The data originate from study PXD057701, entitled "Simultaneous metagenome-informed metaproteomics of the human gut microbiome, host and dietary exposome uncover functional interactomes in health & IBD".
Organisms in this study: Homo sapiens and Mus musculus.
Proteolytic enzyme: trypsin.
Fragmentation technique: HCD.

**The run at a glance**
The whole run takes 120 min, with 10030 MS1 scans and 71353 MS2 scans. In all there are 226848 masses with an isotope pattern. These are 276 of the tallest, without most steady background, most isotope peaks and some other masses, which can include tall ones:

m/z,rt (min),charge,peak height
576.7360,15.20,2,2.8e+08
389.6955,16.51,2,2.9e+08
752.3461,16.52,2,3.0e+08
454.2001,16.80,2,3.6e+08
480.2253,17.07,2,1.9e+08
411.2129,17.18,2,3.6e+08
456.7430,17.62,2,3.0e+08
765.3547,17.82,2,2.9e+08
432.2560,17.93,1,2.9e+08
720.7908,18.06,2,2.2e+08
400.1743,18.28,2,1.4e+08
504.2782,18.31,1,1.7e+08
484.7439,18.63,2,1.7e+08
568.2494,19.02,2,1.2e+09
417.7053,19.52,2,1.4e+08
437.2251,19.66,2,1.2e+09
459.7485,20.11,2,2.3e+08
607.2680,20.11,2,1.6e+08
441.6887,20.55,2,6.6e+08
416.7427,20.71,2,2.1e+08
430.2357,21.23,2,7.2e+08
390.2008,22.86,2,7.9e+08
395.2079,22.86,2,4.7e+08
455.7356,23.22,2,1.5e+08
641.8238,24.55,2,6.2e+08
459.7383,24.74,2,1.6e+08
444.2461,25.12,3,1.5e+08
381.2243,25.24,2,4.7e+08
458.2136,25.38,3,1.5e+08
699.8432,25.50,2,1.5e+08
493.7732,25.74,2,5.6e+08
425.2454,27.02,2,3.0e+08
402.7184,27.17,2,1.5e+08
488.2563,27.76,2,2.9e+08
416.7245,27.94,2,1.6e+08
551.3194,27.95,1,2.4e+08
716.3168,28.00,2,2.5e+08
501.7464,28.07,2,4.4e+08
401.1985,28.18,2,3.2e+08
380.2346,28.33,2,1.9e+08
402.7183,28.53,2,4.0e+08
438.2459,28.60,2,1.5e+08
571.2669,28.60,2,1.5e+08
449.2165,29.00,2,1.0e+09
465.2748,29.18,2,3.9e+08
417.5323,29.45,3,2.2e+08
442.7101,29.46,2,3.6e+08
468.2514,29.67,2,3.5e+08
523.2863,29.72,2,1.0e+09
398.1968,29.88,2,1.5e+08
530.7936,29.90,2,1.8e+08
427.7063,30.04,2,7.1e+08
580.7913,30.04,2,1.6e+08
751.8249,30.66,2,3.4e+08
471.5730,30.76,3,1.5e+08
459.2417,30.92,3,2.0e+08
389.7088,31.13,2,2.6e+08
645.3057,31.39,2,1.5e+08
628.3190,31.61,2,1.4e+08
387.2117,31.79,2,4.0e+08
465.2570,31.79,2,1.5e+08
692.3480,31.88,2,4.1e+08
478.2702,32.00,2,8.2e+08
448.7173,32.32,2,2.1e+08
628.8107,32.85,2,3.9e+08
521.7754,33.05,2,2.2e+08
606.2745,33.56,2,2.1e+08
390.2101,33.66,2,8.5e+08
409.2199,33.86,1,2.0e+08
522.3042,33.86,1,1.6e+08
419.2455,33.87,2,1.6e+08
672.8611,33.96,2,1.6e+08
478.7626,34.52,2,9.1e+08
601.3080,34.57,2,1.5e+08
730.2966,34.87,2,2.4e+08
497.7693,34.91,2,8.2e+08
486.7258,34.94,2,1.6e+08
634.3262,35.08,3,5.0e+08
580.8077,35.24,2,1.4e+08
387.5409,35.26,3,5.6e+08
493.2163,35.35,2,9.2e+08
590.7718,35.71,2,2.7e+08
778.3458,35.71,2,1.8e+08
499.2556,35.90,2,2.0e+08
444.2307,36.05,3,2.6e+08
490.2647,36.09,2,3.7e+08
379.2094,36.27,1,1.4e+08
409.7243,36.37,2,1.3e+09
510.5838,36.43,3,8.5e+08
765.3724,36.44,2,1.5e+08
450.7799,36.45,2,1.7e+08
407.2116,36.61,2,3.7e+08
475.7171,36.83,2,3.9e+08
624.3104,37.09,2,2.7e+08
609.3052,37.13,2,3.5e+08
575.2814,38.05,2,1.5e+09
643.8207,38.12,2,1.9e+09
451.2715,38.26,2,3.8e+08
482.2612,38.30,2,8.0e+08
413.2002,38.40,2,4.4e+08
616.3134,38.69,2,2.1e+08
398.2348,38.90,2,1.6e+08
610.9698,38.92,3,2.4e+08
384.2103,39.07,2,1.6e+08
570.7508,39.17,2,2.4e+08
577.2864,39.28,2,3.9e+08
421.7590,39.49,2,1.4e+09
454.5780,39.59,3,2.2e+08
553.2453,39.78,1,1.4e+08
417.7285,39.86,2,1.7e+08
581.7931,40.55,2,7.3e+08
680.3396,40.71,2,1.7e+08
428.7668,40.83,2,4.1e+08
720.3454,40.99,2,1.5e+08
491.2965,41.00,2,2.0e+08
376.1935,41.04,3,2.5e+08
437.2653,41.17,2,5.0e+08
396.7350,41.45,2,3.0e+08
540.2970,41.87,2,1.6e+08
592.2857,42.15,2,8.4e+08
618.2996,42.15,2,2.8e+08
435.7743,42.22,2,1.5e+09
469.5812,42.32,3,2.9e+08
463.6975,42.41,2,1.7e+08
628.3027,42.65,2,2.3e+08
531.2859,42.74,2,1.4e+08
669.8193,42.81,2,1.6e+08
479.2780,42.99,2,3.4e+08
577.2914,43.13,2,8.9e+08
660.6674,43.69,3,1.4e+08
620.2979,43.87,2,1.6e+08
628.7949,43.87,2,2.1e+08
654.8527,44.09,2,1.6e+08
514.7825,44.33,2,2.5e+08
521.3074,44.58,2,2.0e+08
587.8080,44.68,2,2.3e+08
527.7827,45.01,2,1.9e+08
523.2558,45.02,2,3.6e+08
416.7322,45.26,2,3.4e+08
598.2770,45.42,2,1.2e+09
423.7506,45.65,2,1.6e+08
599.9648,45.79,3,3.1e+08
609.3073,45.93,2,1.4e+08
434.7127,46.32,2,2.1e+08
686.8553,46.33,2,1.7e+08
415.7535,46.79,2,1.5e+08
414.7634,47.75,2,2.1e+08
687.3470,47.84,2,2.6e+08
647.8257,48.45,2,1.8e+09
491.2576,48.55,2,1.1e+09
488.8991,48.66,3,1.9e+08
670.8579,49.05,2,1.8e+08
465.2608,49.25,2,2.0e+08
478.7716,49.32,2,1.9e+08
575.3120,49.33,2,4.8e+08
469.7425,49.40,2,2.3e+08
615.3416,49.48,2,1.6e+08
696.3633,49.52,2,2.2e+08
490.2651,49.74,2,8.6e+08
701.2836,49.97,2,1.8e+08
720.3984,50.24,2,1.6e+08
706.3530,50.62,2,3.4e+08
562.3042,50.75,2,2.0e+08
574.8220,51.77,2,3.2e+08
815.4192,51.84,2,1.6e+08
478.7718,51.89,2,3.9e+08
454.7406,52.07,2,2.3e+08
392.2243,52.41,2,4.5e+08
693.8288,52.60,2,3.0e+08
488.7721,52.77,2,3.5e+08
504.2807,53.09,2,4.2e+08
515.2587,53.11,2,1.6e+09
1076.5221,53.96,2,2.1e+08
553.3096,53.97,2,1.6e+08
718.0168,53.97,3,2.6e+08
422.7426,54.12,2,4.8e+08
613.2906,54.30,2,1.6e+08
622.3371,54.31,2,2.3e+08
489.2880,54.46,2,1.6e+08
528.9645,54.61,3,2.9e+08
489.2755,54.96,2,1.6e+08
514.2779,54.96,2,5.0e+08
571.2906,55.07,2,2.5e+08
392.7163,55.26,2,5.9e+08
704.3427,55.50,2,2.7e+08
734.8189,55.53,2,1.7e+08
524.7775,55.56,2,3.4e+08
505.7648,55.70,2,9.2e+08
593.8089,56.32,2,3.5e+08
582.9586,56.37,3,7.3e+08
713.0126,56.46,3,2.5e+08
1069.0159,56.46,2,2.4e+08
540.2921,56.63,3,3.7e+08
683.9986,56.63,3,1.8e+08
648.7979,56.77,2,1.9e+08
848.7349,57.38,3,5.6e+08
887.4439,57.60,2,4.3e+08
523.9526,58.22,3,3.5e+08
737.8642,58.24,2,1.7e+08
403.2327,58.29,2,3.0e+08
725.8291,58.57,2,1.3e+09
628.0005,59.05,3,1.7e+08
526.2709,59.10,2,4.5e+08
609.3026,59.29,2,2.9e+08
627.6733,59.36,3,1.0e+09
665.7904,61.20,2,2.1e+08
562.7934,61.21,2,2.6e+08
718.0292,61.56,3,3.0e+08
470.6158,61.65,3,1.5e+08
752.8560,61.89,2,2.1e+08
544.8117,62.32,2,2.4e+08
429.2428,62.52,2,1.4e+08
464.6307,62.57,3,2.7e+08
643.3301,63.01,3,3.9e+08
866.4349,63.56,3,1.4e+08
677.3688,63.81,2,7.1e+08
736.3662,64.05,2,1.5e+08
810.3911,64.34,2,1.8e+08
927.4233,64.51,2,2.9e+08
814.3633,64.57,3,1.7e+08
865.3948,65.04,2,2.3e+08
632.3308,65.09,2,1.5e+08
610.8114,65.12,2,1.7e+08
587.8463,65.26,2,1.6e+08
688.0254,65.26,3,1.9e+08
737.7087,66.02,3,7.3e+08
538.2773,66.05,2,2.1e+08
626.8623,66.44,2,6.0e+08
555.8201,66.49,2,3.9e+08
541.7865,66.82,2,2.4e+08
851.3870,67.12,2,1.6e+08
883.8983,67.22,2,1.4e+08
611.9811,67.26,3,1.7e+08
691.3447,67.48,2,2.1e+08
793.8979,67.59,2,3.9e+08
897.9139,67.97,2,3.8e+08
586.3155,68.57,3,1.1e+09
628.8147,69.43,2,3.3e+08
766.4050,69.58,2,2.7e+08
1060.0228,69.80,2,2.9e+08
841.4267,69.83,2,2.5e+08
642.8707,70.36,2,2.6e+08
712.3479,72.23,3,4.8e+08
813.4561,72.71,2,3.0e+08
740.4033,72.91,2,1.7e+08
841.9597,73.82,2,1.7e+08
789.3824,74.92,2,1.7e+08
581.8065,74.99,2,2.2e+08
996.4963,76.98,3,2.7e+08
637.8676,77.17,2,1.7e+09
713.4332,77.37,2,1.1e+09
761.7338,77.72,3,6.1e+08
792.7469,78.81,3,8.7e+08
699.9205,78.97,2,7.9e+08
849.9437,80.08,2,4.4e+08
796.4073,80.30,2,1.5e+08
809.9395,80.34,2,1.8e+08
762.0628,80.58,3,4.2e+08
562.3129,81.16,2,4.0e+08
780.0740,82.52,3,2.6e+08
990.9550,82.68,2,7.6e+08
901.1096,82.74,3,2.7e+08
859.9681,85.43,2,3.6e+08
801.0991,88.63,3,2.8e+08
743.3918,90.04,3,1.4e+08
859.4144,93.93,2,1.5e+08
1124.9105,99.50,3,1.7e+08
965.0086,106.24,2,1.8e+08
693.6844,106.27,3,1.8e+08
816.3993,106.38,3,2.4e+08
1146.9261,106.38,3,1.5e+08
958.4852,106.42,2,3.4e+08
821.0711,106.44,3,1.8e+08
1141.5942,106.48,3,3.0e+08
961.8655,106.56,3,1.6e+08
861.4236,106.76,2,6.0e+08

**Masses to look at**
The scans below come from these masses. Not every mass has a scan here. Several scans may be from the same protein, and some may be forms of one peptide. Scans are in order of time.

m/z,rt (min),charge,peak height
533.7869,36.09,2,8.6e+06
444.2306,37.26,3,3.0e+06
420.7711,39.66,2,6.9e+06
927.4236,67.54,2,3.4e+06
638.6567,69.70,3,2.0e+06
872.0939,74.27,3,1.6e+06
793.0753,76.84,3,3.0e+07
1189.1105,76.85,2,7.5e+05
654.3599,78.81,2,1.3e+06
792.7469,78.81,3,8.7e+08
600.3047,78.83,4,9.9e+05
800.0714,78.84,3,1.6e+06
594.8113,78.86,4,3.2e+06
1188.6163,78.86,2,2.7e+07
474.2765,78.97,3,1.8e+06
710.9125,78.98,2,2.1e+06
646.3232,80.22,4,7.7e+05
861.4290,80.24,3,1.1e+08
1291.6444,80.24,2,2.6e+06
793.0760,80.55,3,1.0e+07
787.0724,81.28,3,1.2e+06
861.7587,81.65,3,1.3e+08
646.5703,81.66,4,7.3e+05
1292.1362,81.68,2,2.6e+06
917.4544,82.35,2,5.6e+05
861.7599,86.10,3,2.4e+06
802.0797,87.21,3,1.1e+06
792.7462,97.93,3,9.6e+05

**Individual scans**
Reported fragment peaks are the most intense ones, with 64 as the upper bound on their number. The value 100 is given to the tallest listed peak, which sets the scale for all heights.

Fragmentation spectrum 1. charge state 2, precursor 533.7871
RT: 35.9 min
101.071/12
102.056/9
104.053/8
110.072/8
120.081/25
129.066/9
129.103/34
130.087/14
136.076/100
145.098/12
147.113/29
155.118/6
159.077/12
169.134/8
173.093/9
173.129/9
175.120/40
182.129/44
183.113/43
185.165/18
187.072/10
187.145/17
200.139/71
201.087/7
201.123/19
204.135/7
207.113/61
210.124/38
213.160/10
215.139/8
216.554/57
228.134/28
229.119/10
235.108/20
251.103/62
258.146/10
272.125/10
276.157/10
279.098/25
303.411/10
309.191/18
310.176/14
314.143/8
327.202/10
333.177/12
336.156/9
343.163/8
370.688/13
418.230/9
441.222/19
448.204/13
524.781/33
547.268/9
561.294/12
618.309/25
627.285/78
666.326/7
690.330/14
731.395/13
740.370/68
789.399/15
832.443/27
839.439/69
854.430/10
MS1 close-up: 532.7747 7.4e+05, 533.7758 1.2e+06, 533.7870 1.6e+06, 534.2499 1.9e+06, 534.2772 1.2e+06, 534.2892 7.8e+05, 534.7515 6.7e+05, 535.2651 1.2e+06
Suggested sequence: QVVLGEHER - 98%
Marked peaks:
ion	m/z
a1	101.071
E immonium	102.056
H immonium	110.072
y1	175.120
a2	200.139
b2-18	210.124
b2	228.134
b3-18	309.191
b3-17	310.176
y5^2	314.143
b3	327.202
y6^2	370.688
y3	441.222
parent-18^2	524.781
y5	627.285
y6	740.370
y7	839.439

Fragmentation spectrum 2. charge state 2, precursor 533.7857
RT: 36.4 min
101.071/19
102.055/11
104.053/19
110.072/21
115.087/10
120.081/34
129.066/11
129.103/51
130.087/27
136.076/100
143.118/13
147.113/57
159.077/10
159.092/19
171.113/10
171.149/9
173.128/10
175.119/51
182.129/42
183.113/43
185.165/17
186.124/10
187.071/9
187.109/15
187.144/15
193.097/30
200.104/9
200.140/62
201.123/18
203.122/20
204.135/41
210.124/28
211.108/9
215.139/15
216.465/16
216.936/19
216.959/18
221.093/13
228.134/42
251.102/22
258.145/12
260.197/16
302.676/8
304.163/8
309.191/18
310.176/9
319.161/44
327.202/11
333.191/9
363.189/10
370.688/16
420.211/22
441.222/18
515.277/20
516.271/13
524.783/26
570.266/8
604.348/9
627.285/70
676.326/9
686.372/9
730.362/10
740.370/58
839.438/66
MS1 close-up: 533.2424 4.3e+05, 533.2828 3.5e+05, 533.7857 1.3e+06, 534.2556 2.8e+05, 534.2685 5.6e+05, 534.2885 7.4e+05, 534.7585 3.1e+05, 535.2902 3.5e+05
Same precursor as scan 1. Recurring here: scan 1's b2, b3, y1, y3, y5, y6, y6^2 and y7.
Suggested sequence: QVVLGEHER - 99%
Marked peaks:
ion	m/z
a1	101.071
E immonium	102.055
H immonium	110.072
y1	175.119
a2	200.140
b2-18	210.124
b2-17	211.108
b2	228.134
y2	304.163
b3-18	309.191
b3-17	310.176
b3	327.202
y6^2	370.688
y3	441.222
parent-18^2	524.783
y4	570.266
y5	627.285
y6	740.370
y7	839.438

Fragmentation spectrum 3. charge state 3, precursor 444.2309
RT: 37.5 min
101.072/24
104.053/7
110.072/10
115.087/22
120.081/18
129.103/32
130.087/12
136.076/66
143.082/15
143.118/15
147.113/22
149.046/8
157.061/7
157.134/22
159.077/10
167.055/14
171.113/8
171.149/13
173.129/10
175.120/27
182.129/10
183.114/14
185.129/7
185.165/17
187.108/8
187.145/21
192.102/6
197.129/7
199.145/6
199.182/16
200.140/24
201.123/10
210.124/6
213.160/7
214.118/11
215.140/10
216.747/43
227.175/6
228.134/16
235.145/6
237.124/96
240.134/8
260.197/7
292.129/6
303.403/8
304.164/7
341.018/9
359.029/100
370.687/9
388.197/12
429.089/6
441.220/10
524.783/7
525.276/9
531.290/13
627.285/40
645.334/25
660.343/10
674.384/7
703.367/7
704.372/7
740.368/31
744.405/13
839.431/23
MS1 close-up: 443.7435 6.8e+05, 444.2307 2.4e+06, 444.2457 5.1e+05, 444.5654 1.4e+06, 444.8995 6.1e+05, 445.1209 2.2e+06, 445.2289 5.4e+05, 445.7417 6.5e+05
Relative to scan 1, the neutral mass is about 264.11 Da heavier. The peaks in common include that scan's y1, y3, y5, y6, y6^2 and y7.
Suggested sequence: TYQVVLGEHER - 99%
Marked peaks:
ion	m/z
Q immonium	101.072
H immonium	110.072
Y immonium	136.076
y1	175.120
a2	237.124
y2	304.164
y6^2	370.687
y3	441.220
y9-18^2	524.783
y9-17^2	525.276
y5	627.285
y6	740.368
y7	839.431

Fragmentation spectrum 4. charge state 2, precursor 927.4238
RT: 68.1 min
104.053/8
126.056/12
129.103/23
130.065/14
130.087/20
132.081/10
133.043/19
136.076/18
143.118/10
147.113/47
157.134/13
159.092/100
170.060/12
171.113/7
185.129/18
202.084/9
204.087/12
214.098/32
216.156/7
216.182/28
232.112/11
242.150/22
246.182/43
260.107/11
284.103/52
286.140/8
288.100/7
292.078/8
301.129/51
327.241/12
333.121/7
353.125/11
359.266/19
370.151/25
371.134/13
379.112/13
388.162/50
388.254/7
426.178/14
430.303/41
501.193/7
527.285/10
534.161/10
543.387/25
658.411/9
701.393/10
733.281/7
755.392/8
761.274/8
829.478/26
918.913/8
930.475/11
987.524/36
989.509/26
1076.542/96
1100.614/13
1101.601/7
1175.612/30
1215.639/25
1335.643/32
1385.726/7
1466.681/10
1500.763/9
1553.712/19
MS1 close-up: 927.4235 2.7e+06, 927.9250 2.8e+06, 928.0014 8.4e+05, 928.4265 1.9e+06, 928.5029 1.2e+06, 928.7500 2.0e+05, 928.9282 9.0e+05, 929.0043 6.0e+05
Suggested sequence: WNSMC[Carbamidomethyl]VSC[Carbamidomethyl]GNDIALVK - 99%
Marked peaks:
ion	m/z
M immonium	104.053
y1-18	129.103
y1-17	130.087
C(cam) immonium	133.043
y1	147.113
internal IA-28	157.134
W immonium	159.092
internal IA	185.129
internal NS	202.084
internal C[Carbamidomethyl]V-28	232.112
y2	246.182
internal C[Carbamidomethyl]V	260.107
b2-17	284.103
internal MC[Carbamidomethyl]	292.078
b2	301.129
internal NSM	333.121
y3	359.266
b3-18	370.151
b3-17	371.134
internal SMC[Carbamidomethyl]	379.112
b3	388.162
y4	430.303
b4-18	501.193
y5	543.387
y6	658.411
b6-17	761.274
y8	829.478
parent-17^2	918.913
y9	989.509
y10	1076.542
y11	1175.612
y12	1335.643
y13	1466.681
y14	1553.712

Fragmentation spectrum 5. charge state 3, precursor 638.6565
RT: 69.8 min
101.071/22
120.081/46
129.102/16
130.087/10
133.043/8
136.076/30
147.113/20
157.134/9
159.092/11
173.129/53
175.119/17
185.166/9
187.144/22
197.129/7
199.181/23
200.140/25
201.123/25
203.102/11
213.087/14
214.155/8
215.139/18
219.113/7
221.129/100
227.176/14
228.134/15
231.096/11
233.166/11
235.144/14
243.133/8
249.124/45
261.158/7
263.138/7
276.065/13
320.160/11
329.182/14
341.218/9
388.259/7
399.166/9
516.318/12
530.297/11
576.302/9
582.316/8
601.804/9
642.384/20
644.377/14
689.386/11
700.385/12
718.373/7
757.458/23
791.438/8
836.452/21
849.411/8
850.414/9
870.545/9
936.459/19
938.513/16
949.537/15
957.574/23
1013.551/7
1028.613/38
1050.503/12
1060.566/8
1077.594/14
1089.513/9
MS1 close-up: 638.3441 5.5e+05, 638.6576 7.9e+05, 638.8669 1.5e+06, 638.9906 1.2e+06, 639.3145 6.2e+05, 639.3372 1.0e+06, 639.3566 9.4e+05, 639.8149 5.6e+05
Suggested sequence: ITPDWVLTAGHC[Carbamidomethyl]ISTSR - 55%
Marked peaks:
ion	m/z
C(cam) immonium	133.043
W immonium	159.092
y1	175.119
a2	187.144
b2-18	197.129
b2	215.139
y11^2	601.804
y15^2	850.414
y10	1089.513

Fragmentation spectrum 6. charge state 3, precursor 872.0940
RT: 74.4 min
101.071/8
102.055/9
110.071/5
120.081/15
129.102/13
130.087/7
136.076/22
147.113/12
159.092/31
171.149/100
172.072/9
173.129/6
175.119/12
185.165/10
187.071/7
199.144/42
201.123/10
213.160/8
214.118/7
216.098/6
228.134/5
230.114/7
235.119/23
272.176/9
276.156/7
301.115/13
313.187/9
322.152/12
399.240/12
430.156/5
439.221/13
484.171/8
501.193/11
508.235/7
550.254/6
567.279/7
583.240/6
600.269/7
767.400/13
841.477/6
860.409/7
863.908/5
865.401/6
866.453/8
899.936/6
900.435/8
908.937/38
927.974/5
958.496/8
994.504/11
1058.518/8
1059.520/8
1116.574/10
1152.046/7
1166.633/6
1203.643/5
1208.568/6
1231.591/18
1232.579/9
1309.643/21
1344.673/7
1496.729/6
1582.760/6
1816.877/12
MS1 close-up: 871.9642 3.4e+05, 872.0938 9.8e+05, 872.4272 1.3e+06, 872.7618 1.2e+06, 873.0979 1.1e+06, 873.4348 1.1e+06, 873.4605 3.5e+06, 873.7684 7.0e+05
Suggested sequence: VVNGEEAVPHSWPW[Dioxidation]QVSLQYEK - 85%
Marked peaks:
ion	m/z
Q immonium	101.071
E immonium	102.055
H immonium	110.071
y1-18	129.102
y1-17	130.087
Y immonium	136.076
y1	147.113
W immonium	159.092
a2	171.149
internal NG	172.072
internal SL-28	173.129
internal GE	187.071
b2	199.144
internal SL	201.123
internal VN	214.118
internal QV	228.134
internal PH	235.119
y2	276.156
internal NGE	301.115
b3	313.187
internal PHS	322.152
internal NGEE	430.156
y3	439.221
internal PHSW	508.235
y4-17	550.254
y4	567.279
y6	767.400
y13^2	860.409
y7	866.453
y14-18^2	899.936
y14-17^2	900.435
y14^2	908.937
y17^2	1058.518
y20^2	1208.568
y10	1309.643
y12	1582.760
y14	1816.877

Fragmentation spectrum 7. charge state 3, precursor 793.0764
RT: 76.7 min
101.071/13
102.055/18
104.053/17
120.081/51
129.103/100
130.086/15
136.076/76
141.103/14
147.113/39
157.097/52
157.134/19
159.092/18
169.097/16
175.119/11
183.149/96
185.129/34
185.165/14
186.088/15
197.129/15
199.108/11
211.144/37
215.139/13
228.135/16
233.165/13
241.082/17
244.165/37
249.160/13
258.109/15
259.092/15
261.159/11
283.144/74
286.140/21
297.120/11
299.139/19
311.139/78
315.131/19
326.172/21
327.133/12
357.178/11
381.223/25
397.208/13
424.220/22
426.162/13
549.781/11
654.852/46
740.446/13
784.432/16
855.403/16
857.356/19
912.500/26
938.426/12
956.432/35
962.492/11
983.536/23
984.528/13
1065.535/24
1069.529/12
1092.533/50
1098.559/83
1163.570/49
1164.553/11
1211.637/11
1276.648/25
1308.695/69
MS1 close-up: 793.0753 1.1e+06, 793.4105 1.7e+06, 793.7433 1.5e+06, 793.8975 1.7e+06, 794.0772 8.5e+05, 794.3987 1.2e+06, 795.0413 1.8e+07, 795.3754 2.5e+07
Suggested sequence: GVEEGQEQVIPIN[Deamidated]AGDLFVHPK - 98%
Marked peaks:
ion	m/z
Q immonium	101.071
E immonium	102.055
F immonium	120.081
a2	129.103
y1-17	130.086
y1	147.113
b2	157.097
internal IP-28	183.149
internal GQ	186.088
internal IP	211.144
internal QV	228.135
internal LF-28	233.165
internal EE-18	241.082
y2	244.165
internal QE	258.109
internal EE	259.092
internal LF	261.159
b3	286.140
internal EGQ-18	297.120
internal EGQ	315.131
internal PIN[Deamidated]	326.172
internal EQV	357.178
y3	381.223
internal PIN[Deamidated]A	397.208
y10^2	549.781
y12^2	654.852
y6	740.446
b8	857.356
y8	912.500
b9-18	938.426
b9	956.432
y9	983.536
y10	1098.559
y11	1211.637
y12	1308.695

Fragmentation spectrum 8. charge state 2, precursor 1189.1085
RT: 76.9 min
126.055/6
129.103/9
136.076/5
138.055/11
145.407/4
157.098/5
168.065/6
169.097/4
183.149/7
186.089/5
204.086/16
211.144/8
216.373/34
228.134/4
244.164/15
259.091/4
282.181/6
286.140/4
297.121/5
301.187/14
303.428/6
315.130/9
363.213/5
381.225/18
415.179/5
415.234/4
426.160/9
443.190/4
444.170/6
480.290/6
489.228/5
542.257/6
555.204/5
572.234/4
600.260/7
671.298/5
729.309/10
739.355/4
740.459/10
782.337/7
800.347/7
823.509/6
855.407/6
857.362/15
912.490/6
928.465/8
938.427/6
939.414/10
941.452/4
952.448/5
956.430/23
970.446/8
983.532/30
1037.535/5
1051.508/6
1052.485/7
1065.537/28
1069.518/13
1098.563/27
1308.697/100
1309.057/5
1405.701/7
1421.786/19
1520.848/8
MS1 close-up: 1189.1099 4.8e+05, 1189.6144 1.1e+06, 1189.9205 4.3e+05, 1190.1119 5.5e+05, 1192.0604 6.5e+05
Same neutral mass as scan 7, in a different charge state and at about the same time. The peaks in common include scan 7's b9, y2, y3, y6, y8, y9, y10 and y12.
Suggested sequence: GVEEGQEQVIPIN[Deamidated]AGDLFVHPK - 99%
Marked peaks:
ion	m/z
a2	129.103
b2	157.098
internal IP-28	183.149
internal GQ	186.089
internal IP	211.144
internal QV	228.134
y2	244.164
internal EE	259.091
b3	286.140
internal EGQ-18	297.121
internal EGQ	315.130
y3-18	363.213
y3	381.225
b4	415.179
internal GQEQ	443.190
internal EEGQ	444.170
y4	480.290
b6	600.260
b7	729.309
y6	740.459
b8	857.362
y8	912.490
b9-18	938.427
b9-17	939.414
b9	956.430
y9	983.532
y19-18^2	1037.535
b10-18	1051.508
b10-17	1052.485
b10	1069.518
y10	1098.563
y12	1308.697
y13	1421.786
y14	1520.848

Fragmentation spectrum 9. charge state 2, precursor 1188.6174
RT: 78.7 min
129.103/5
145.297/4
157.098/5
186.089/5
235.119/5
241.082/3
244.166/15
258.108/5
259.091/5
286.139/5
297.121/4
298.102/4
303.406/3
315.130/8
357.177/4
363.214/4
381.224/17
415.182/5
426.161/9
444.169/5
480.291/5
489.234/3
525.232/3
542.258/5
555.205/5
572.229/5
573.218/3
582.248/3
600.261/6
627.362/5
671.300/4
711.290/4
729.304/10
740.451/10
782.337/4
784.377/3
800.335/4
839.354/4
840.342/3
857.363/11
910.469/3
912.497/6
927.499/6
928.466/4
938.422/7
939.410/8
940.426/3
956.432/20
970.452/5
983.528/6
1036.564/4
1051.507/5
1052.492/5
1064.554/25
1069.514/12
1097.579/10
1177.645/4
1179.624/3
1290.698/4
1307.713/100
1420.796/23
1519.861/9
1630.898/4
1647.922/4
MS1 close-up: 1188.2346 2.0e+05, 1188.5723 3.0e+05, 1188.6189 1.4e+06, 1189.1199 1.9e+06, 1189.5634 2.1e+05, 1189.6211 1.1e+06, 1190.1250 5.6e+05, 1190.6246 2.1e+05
Against scan 8, this peptide measures about 0.98 Da lighter. The peaks in common include scan 8's b9, b10, y2, y3, y4, y6, y8 and y9. Shifted by that mass: that scan's y10 to 1097.579, y12 to 1307.713, y13 to 1420.796, y14 to 1519.861.
Suggested sequence: GVEEGQEQVIPINAGDLFVHPK - 99%
Marked peaks:
ion	m/z
a2	129.103
b2	157.098
internal GQ	186.089
internal HP	235.119
internal EE-18	241.082
y2	244.166
internal QE	258.108
internal EE	259.091
b3	286.139
internal EGQ-18	297.121
internal EGQ	315.130
internal EQV	357.177
y3-18	363.214
y3	381.224
b4	415.182
internal EEGQ	444.169
y4	480.291
b6-18	582.248
b6	600.261
y5	627.362
b7-18	711.290
b7	729.304
y6	740.451
b8-18	839.354
b8-17	840.342
b8	857.363
y8	912.497
b9-18	938.422
b9-17	939.410
b9	956.432
y9	983.528
b10-18	1051.507
b10-17	1052.492
b10	1069.514
y10	1097.579
y12	1307.713
y13	1420.796
y14	1519.861
y15-17	1630.898
y15	1647.922

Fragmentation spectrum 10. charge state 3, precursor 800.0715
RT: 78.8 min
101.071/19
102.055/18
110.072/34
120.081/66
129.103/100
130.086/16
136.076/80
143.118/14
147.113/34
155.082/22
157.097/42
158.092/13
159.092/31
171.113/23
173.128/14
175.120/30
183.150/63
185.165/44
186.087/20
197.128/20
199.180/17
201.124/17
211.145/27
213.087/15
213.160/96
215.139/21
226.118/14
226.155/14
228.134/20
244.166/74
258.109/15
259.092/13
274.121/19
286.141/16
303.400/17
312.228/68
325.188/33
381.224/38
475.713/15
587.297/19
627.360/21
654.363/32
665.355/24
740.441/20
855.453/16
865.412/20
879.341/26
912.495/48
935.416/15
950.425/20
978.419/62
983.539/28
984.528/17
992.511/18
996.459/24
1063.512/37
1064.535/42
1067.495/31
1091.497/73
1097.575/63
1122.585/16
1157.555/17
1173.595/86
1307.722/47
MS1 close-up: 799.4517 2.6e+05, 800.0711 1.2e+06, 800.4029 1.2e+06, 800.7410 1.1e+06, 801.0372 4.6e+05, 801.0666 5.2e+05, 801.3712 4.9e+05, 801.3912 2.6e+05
Compared with scan 9, the neutral mass is about 21.97 Da heavier. The peaks in common include that scan's y2, y3, y5, y6, y8, y9, y10 and y12. Shifted by that mass: scan 9's b8 to 879.341, b9 to 978.419, b10 to 1091.497.
Suggested sequence: GVEEGQEQVIPINAGDLFVHPK with a sodium ion in place of a proton (+21.982 Da) (unlocalised) - 90%
Marked peaks:
ion	m/z
Q immonium	101.071
E immonium	102.055
H immonium	110.072
F immonium	120.081
a2	129.103
y1-17	130.086
y1	147.113
b2	157.097
internal GQ-28	158.092
internal IP-28	183.150
internal VI-28	185.165
internal GQ	186.087
internal IP	211.145
internal VI	213.160
y2-18	226.155
internal QV	228.134
y2	244.166
internal EE	259.092
b3	286.141
internal PIN	325.188
y3	381.224
y5	627.360
y12^2	654.363
y6	740.441
b8	879.341
y8	912.495
a9	950.425
b9	978.419
y9	983.539
y18^2	992.511
a10	1063.512
b10	1091.497
y10	1097.575
y12	1307.722

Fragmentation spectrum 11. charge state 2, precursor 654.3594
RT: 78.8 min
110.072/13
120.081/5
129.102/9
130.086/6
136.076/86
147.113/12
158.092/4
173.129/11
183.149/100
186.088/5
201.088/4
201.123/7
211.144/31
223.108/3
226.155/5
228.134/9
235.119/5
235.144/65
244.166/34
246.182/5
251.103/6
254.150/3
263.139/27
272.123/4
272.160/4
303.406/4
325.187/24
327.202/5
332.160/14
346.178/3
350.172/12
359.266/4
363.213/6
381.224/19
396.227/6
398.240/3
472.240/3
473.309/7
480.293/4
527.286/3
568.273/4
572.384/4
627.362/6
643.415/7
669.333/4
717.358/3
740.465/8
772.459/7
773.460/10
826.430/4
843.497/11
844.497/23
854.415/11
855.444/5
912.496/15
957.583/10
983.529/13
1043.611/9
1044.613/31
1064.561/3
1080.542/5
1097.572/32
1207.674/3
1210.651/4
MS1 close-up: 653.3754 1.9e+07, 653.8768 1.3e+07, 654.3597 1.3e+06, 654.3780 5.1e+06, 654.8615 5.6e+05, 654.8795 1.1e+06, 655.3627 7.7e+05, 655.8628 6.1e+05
Compared with scan 9, this peptide measures about 1068.52 Da lighter. The peaks in common include scan 9's y2, y3, y4, y5, y8, y9 and y10.
Suggested sequence: PINAGDLFVHPK - 99%
Marked peaks:
ion	m/z
H immonium	110.072
F immonium	120.081
y1-18	129.102
y1-17	130.086
y1	147.113
internal NA-28	158.092
a2	183.149
internal NA	186.088
b2	211.144
y2-18	226.155
internal IN	228.134
internal HP	235.119
y2	244.166
b3	325.187
y3-18	363.213
y3	381.224
b4	396.227
y4	480.293
b6	568.273
y5	627.362
y8	912.496
y9	983.529
b10	1064.561
y10-17	1080.542
y10	1097.572
y11	1210.651

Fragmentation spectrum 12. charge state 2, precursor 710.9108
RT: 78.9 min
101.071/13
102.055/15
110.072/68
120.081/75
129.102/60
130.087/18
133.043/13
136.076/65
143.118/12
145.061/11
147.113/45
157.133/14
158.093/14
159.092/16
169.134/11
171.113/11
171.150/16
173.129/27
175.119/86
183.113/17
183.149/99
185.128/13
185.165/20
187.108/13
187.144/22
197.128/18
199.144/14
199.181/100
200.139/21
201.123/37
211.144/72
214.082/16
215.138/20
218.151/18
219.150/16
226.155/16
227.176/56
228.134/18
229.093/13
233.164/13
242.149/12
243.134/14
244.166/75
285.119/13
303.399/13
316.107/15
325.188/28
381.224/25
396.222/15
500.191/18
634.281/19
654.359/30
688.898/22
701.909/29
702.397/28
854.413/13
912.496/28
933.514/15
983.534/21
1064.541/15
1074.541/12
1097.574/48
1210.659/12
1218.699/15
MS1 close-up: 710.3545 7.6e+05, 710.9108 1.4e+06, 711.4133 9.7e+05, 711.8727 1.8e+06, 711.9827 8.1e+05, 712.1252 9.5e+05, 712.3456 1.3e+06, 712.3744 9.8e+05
Relative to scan 11, the neutral mass is about 113.10 Da heavier. Recurring here: that scan's y1, y2, y3, y8, y9, y10 and y11.
Suggested sequence: IPINAGDLFVHPK - 90%
Marked peaks:
ion	m/z
H immonium	110.072
F immonium	120.081
y1-18	129.102
y1-17	130.087
y1	147.113
a2	183.149
b2	211.144
y2-18	226.155
y2	244.166
internal PIN	325.188
y3	381.224
internal PINA	396.222
y12^2	654.359
y8	912.496
y9	983.534
y10	1097.574
y11	1210.659

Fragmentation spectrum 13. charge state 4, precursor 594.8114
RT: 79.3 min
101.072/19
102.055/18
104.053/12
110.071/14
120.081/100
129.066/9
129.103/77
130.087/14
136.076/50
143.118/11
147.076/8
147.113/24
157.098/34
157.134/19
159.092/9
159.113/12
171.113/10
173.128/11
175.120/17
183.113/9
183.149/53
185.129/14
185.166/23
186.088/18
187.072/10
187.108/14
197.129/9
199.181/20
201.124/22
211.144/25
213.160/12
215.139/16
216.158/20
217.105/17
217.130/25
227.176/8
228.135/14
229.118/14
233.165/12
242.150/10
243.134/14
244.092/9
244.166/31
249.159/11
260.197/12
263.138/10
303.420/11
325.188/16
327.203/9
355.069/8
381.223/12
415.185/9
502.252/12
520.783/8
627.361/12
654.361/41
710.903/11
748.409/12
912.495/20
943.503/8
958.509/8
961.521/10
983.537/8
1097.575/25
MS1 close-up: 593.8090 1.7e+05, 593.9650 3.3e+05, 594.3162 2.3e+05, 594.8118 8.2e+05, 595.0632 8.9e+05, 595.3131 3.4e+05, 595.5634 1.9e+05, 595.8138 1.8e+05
Same neutral mass as scan 9, at another charge. Recurring here: scan 9's b2, b4, y2, y3, y5, y8, y9 and y10.
Suggested sequence: GVEEGQEQVIPINAGDLFVHPK - 99%
Marked peaks:
ion	m/z
Q immonium	101.072
E immonium	102.055
H immonium	110.071
F immonium	120.081
a2	129.103
y1-17	130.087
y1	147.113
b2	157.098
internal AGD	244.092
y2	244.166
internal PIN	325.188
y3	381.223
b4	415.185
y5	627.361
y12^2	654.361
y13^2	710.903
y8	912.495
y9	983.537
y10	1097.575

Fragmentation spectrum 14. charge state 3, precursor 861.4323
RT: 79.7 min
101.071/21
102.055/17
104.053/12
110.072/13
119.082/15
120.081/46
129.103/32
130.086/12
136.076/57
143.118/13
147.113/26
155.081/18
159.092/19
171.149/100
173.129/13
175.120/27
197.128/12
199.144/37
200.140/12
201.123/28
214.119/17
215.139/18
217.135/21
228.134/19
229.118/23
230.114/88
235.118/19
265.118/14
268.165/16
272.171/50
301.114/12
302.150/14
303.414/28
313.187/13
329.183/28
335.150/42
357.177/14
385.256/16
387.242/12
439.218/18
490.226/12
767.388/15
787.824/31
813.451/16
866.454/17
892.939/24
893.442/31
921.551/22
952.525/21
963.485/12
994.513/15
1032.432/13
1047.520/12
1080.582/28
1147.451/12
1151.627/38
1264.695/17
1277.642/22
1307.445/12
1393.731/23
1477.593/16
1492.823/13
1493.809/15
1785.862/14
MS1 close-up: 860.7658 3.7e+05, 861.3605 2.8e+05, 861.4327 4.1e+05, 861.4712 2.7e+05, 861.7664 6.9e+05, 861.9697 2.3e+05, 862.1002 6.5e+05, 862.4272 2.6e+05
Compared with scan 6, this peptide measures about 31.99 Da lighter. The peaks in common include scan 6's b2, b3, y1, y3, y6 and y7. Moved by the same mass, divided by the ion's charge: that scan's y10 to 1277.642, y14^2 to 892.939.
Suggested sequence: VVNGEEAVPHSWPWQVSLQYEK - 90%
Marked peaks:
ion	m/z
Q immonium	101.071
E immonium	102.055
H immonium	110.072
y1-18	129.103
y1-17	130.086
Y immonium	136.076
y1	147.113
W immonium	159.092
a2	171.149
b2	199.144
internal AVP	268.165
internal NGE	301.114
b3	313.187
internal SLQ	329.183
y3	439.218
y6	767.388
y7	866.454
y14^2	892.939
y14^2 13C	893.442
y8	994.513
y10	1277.642

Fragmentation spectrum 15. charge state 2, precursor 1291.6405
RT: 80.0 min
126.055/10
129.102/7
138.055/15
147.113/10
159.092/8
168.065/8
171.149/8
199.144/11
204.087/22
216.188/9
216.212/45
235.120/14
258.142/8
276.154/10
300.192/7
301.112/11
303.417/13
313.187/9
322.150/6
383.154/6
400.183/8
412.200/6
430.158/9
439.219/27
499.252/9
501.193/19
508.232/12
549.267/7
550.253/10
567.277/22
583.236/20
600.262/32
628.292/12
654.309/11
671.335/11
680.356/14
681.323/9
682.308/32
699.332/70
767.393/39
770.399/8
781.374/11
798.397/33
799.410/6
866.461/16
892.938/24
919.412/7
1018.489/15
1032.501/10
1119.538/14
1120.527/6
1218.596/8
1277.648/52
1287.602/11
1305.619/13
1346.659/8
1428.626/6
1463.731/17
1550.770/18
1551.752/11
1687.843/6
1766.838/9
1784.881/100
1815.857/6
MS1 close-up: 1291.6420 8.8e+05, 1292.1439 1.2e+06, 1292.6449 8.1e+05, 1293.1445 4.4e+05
Same neutral mass as scan 14, in a different charge state and at about the same time. The peaks in common include scan 14's b2, b3, y1, y3, y6, y7, y10 and y14^2.
Suggested sequence: VVNGEEAVPHSWPWQVSLQYEK - 99%
Marked peaks:
ion	m/z
y1-18	129.102
y1	147.113
W immonium	159.092
a2	171.149
b2	199.144
internal PH	235.120
y2-18	258.142
y2	276.154
internal VSL	300.192
internal NGE	301.112
b3	313.187
internal PHS	322.150
internal VNGE	400.183
internal PWQ	412.200
internal NGEE	430.158
y3	439.219
b5	499.252
internal PHSW	508.232
y4-18	549.267
y4-17	550.253
y4	567.277
b6	628.292
a7	671.335
y5	680.356
b7-18	681.323
b7-17	682.308
b7	699.332
y6	767.393
a8	770.399
b8-17	781.374
b8	798.397
y7	866.461
y14^2	892.938
b10	1032.501
b11	1119.538
b21^2	1218.596
y10	1277.648
b12-18	1287.602
b12	1305.619
y11	1463.731
y12	1550.770
y13	1687.843
y14-18	1766.838
y14	1784.881
b16	1815.857

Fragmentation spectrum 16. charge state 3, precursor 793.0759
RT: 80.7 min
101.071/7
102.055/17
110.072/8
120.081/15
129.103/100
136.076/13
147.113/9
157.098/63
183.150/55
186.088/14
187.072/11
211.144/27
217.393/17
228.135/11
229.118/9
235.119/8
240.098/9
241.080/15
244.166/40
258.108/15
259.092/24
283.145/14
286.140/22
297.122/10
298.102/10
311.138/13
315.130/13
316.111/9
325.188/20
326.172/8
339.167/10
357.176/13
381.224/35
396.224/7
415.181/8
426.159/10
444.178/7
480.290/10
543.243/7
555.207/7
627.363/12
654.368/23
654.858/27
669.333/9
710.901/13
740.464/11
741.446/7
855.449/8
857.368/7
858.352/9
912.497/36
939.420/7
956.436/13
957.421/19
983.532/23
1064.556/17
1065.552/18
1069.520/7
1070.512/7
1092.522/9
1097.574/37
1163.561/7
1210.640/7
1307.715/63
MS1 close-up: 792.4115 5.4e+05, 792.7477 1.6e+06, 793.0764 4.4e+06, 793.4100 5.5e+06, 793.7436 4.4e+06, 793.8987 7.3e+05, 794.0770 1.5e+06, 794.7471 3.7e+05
Suggested sequence: GVEEGQEQ[Deamidated]VIPINAGDLFVHPK - 35%; GVEEGQ[Deamidated]EQVIPINAGDLFVHPK - 30%; GVEEGQEQVIPINAGDLFVHPK isolated at M+1 - 25%
Marked peaks (best match):
ion	m/z
Q immonium	101.071
E immonium	102.055
H immonium	110.072
F immonium	120.081
a2	129.103
y1	147.113
b2	157.098
internal IP-28	183.150
internal GQ	186.088
internal EG	187.072
internal IP	211.144
internal IN	228.135
internal VE	229.118
internal HP	235.119
internal QE-18	240.098
internal EE-18	241.080
y2	244.166
internal QE	258.108
internal EE	259.092
b3	286.140
internal EGQ-18	297.122
internal EGQ	315.130
internal PIN	325.188
internal AGDL	357.176
y3	381.224
internal PINA	396.224
b4	415.181
y4	480.290
y5	627.363
y12^2	654.368
y13^2	710.901
b8	858.352
y8	912.497
b9	957.421
y9	983.532
b10	1070.512
y10	1097.574
y12	1307.715

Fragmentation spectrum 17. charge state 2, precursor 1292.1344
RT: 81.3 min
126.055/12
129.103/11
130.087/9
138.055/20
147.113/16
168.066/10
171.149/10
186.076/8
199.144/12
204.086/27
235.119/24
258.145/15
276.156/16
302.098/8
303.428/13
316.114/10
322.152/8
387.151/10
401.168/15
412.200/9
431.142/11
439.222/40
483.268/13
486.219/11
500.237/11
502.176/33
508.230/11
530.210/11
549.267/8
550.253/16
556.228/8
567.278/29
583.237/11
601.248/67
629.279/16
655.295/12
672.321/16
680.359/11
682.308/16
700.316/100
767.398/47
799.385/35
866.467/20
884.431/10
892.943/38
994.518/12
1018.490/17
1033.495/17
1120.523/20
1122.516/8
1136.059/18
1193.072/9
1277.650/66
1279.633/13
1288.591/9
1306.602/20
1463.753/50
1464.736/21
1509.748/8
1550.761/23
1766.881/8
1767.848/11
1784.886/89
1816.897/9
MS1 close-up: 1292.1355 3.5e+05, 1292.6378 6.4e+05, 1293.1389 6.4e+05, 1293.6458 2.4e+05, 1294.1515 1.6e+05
Compared with scan 14, the neutral mass is about 0.98 Da heavier. Shared peaks include scan 14's b2, y1, y3, y6, y7, y8, y10 and y14^2.
Suggested sequence: VVN[Deamidated]GEEAVPHSWPWQVSLQYEK - 85%
Marked peaks:
ion	m/z
y1-18	129.103
y1-17	130.087
y1	147.113
a2	171.149
b2	199.144
internal PH	235.119
y2-18	258.145
y2	276.156
internal N[Deamidated]GE	302.098
internal GEE	316.114
internal PHS	322.152
internal GEEA	387.151
internal VN[Deamidated]GE	401.168
internal PWQ	412.200
internal N[Deamidated]GEE	431.142
y3	439.222
b5	500.237
internal PHSW	508.230
y4-18	549.267
y4-17	550.253
y4	567.278
b6	629.279
a7	672.321
y5	680.359
b7-18	682.308
b7	700.316
y6	767.398
b8	799.385
y7	866.467
y14-17^2	884.431
y14^2	892.943
y8	994.518
b10	1033.495
b11	1120.523
y20^2	1193.072
y10	1277.650
b12-18	1288.591
b12	1306.602
y11	1463.753
y12	1550.761
y14-18	1766.881
y14-17	1767.848
y14	1784.886
b16	1816.897

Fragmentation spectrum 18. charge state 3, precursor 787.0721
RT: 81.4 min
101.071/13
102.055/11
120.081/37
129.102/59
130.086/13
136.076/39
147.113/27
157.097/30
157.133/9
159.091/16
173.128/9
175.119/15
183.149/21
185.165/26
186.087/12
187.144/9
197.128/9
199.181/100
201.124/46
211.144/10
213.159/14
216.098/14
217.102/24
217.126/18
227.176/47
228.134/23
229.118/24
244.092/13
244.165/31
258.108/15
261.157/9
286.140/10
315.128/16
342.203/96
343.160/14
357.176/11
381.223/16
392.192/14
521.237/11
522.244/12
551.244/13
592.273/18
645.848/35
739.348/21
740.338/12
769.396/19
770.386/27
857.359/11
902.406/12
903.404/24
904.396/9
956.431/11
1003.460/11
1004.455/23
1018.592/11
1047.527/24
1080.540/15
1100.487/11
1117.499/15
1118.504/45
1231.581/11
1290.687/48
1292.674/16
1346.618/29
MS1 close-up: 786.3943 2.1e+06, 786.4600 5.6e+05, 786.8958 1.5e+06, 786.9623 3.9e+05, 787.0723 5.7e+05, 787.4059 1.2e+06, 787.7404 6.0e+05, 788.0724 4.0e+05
Suggested sequence: GVEEGQEQVIPIN[Ammonia-loss]AGDLFVHPK - 35%
Marked peaks:
ion	m/z
Q immonium	101.071
E immonium	102.055
F immonium	120.081
a2	129.102
y1-17	130.086
y1	147.113
b2	157.097
internal AGD	244.092
y2	244.165
b3	286.140
internal EGQ	315.128
internal EQV	357.176
y3	381.223
internal PIN[Ammonia-loss]AGD	551.244
y12^2	645.848
b8	857.359
b9	956.431
y10	1080.540
y12	1290.687

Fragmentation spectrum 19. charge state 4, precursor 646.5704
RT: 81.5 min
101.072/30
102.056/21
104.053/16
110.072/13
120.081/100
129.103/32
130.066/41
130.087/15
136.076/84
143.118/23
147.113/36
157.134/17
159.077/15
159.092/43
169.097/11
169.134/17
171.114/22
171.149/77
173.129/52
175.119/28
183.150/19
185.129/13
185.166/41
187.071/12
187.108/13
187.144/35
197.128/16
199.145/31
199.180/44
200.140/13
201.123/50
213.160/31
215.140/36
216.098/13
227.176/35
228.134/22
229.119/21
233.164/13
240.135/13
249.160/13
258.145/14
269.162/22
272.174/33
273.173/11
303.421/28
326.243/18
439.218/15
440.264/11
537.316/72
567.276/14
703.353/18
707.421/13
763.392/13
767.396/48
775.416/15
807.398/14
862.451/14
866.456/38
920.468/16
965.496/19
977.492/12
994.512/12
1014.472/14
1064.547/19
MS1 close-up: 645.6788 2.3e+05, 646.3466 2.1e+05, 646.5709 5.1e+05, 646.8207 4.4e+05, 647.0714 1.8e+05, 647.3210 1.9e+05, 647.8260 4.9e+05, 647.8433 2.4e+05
Same neutral mass as scan 17, at another charge and at about the same time. The peaks in common include scan 17's b2, y1, y3, y4, y6, y7 and y8.
Suggested sequence: VVN[Deamidated]GEEAVPHSWPWQVSLQYEK - 90%
Marked peaks:
ion	m/z
Q immonium	101.072
E immonium	102.056
H immonium	110.072
y1-18	129.103
y2-17^2	130.066
y1-17	130.087
Y immonium	136.076
y1	147.113
W immonium	159.092
a2	171.149
b2	199.145
y2-18	258.145
y3	439.218
y4	567.276
y6	767.396
y7	866.456
y8-17	977.492
y8	994.512

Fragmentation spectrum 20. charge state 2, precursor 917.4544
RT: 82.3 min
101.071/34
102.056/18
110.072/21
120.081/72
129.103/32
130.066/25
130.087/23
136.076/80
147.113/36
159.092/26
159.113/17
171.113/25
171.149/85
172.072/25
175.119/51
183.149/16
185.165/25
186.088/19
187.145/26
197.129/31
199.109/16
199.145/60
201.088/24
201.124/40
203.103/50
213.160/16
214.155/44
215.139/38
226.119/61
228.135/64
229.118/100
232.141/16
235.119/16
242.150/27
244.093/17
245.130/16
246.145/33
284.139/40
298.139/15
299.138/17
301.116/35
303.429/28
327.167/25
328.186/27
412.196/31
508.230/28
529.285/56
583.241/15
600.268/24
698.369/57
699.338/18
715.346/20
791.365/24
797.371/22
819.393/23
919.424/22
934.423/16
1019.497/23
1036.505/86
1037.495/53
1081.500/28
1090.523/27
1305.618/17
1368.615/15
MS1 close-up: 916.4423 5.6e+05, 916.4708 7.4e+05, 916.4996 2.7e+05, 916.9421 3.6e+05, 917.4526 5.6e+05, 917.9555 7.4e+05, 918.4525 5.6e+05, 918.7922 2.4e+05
Relative to scan 15, the neutral mass is about 748.37 Da lighter. The peaks in common include scan 15's b2, b7 and b12. Moved by the same mass: scan 15's y10 to 529.285 (y4 here), y11 to 715.346 (y5 here), y14 to 1036.505 (y8 here).
Suggested sequence: VVNGEEAVPHSWPWQV - 85%
Marked peaks:
ion	m/z
Q immonium	101.071
E immonium	102.056
H immonium	110.072
W immonium	159.092
a2	171.149
b2	199.145
y2-18	228.135
y2-17	229.118
y2	246.145
internal NGE	301.116
internal PWQ	412.196
internal PHSW	508.230
y4	529.285
b7	699.338
y5	715.346
internal PHSWPW	791.365
y8	1036.505
b12	1305.618

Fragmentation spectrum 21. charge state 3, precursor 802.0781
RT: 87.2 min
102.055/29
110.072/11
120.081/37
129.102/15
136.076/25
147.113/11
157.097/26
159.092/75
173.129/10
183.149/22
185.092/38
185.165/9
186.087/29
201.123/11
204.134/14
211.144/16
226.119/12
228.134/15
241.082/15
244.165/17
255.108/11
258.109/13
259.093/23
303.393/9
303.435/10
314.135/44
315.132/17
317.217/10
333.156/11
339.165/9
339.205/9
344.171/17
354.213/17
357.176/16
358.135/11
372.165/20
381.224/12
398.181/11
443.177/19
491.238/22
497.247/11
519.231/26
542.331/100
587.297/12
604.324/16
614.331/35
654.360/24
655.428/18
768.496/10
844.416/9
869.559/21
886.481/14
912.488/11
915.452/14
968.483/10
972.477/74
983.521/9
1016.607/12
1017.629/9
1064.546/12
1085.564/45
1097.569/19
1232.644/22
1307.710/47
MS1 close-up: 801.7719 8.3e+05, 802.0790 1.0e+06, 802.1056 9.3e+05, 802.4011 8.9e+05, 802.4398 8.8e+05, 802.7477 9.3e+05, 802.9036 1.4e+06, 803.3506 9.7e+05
Suggested sequence: [Formyl]-GVEEGQEQVIPINAGDLFVHPK - 40%
Marked peaks:
ion	m/z
E immonium	102.055
H immonium	110.072
F immonium	120.081
y1-18	129.102
y1	147.113
a2	157.097
b2	185.092
y2	244.165
b3	314.135
internal EGQ	315.132
internal EQV-18	339.165
internal EQV	357.176
internal NAGD	358.135
y3	381.224
b4	443.177
y12^2	654.360
y8	912.488
y9	983.521
y10	1097.569
y12	1307.710

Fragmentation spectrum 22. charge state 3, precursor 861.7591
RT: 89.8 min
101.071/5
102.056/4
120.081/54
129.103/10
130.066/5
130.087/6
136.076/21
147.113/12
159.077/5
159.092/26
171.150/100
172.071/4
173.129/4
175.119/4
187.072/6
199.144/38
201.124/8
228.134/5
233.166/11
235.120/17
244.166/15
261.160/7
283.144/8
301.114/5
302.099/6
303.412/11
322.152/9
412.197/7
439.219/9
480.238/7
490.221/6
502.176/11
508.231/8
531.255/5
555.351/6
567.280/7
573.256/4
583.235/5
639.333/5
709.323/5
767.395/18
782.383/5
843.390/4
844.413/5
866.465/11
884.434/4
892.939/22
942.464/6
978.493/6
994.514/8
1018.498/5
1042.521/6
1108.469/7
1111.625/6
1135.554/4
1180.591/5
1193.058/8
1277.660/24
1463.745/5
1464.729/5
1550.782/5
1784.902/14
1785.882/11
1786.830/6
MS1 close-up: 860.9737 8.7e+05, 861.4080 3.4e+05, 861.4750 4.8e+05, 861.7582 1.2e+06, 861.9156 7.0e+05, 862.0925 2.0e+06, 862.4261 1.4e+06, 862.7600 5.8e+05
The same neutral mass as scan 17, at another charge, but 8 min later. Shared peaks include that scan's y7, y8, y10, y11, y12, y14, y14^2 and y20^2.
Suggested sequence: VVN[Deamidated]GEEAVPHSWPWQVSLQYEK - 98%
Marked peaks:
ion	m/z
Q immonium	101.071
E immonium	102.056
y1-18	129.103
y2-17^2	130.066
y1-17	130.087
Y immonium	136.076
y1	147.113
internal GE-28	159.077
W immonium	159.092
a2	171.150
internal SL-28	173.129
internal GE	187.072
b2	199.144
internal SL	201.124
internal QV	228.134
internal PH	235.120
internal N[Deamidated]GE	302.099
internal PHS	322.152
internal PWQ	412.197
y3	439.219
internal PHSW	508.231
y4	567.280
y10^2	639.333
y6	767.395
y13^2	844.413
y7	866.465
y14-17^2	884.434
y14^2	892.939
y15^2	942.464
y8	994.514
y17^2	1042.521
y19^2	1135.554
y9	1180.591
y20^2	1193.058
y10	1277.660
y11	1463.745
y12	1550.782
y14	1784.902

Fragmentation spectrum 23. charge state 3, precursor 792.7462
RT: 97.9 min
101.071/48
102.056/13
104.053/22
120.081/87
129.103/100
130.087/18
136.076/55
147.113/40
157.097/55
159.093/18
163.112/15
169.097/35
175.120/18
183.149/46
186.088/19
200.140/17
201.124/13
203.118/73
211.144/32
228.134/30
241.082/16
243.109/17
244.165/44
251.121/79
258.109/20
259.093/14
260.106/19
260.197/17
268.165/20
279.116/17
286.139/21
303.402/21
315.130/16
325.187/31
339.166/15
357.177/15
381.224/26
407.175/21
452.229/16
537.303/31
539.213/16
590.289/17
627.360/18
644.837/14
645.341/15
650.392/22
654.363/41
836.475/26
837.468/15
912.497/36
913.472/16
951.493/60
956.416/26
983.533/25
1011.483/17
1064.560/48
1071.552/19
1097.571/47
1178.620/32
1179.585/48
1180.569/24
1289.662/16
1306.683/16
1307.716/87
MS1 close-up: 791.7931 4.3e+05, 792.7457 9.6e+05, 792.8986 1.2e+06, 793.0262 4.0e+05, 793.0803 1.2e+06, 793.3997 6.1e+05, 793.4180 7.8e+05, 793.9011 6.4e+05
Same neutral mass as scan 13, at another charge, but 19 min later. Recurring here: that scan's y1, y2, y3, y5, y8, y9, y10 and y12^2.
Suggested sequence: GVEEGQEQVIPINAGDLFVHPK - 99%
Marked peaks:
ion	m/z
Q immonium	101.071
E immonium	102.056
F immonium	120.081
a2	129.103
y1-17	130.087
y1	147.113
b2	157.097
internal NAG	243.109
y2	244.165
b3	286.139
internal EGQ	315.130
internal PIN	325.187
internal EQV-18	339.166
internal EQV	357.177
y3	381.224
y5	627.360
y12^2	654.363
y7-18	837.468
y8	912.497
y9	983.533
y10	1097.571
y12	1307.716

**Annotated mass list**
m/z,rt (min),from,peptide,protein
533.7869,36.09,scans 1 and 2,QVVLGEHER,Cela3b
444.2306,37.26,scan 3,TYQVVLGEHER,Cela3b
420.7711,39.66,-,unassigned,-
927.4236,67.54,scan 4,WNSMC[Carbamidomethyl]VSC[Carbamidomethyl]GNDIALVK,Cela3b
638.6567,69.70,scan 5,ITPDWVLTAGHC[Carbamidomethyl]ISTSR (uncertain),"Cela3b, if the peptide is right"
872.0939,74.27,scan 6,VVNGEEAVPHSWPW[Dioxidation]QVSLQYEK,Cela3b
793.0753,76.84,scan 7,GVEEGQEQVIPIN[Deamidated]AGDLFVHPK,Cela3b
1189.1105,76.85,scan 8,GVEEGQEQVIPIN[Deamidated]AGDLFVHPK,Cela3b
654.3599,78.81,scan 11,PINAGDLFVHPK,Cela3b
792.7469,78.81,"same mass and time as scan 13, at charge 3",GVEEGQEQVIPINAGDLFVHPK,Cela3b
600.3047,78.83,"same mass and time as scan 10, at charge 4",GVEEGQEQVIPINAGDLFVHPK with a sodium ion in place of a proton (+21.982 Da) (unlocalised),Cela3b
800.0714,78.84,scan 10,GVEEGQEQVIPINAGDLFVHPK with a sodium ion in place of a proton (+21.982 Da); the site is not settled,Cela3b
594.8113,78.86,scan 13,GVEEGQEQVIPINAGDLFVHPK,Cela3b
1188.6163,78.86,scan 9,GVEEGQEQVIPINAGDLFVHPK,Cela3b
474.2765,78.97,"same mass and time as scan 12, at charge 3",IPINAGDLFVHPK,Cela3b
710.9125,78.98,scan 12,IPINAGDLFVHPK,Cela3b
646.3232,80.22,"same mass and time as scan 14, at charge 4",VVNGEEAVPHSWPWQVSLQYEK,Cela3b
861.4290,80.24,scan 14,VVNGEEAVPHSWPWQVSLQYEK,Cela3b
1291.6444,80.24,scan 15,VVNGEEAVPHSWPWQVSLQYEK,Cela3b
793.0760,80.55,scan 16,GVEEGQEQ[Deamidated]VIPINAGDLFVHPK (modification uncertain),Cela3b
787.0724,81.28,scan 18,GVEEGQEQVIPIN[Ammonia-loss]AGDLFVHPK (only a guess),"Cela3b, if the peptide is right"
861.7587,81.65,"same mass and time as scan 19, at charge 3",VVN[Deamidated]GEEAVPHSWPWQVSLQYEK,Cela3b
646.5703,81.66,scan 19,VVN[Deamidated]GEEAVPHSWPWQVSLQYEK,Cela3b
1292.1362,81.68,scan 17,VVN[Deamidated]GEEAVPHSWPWQVSLQYEK,Cela3b
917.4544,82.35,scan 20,VVNGEEAVPHSWPWQV,Cela3b
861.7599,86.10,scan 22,VVN[Deamidated]GEEAVPHSWPWQVSLQYEK,Cela3b
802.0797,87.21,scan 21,[Formyl]-GVEEGQEQVIPINAGDLFVHPK (only a guess),"Cela3b, if the peptide is right"
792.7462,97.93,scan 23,GVEEGQEQVIPINAGDLFVHPK,Cela3b

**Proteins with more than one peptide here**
- Scans 1, 2, 3, 4, 6, 7, 8, 9, 10, 11, 12, 13, 14, 15, 16, 17, 19, 20, 22 and 23: 8 peptides of Chymotrypsin-like elastase family member 3B (Cela3b, Q9CQ52, Mus musculus). These scans cover residues 28-49 and 79-127 of its 269 residues. Scans 5, 18 and 21 may belong here too.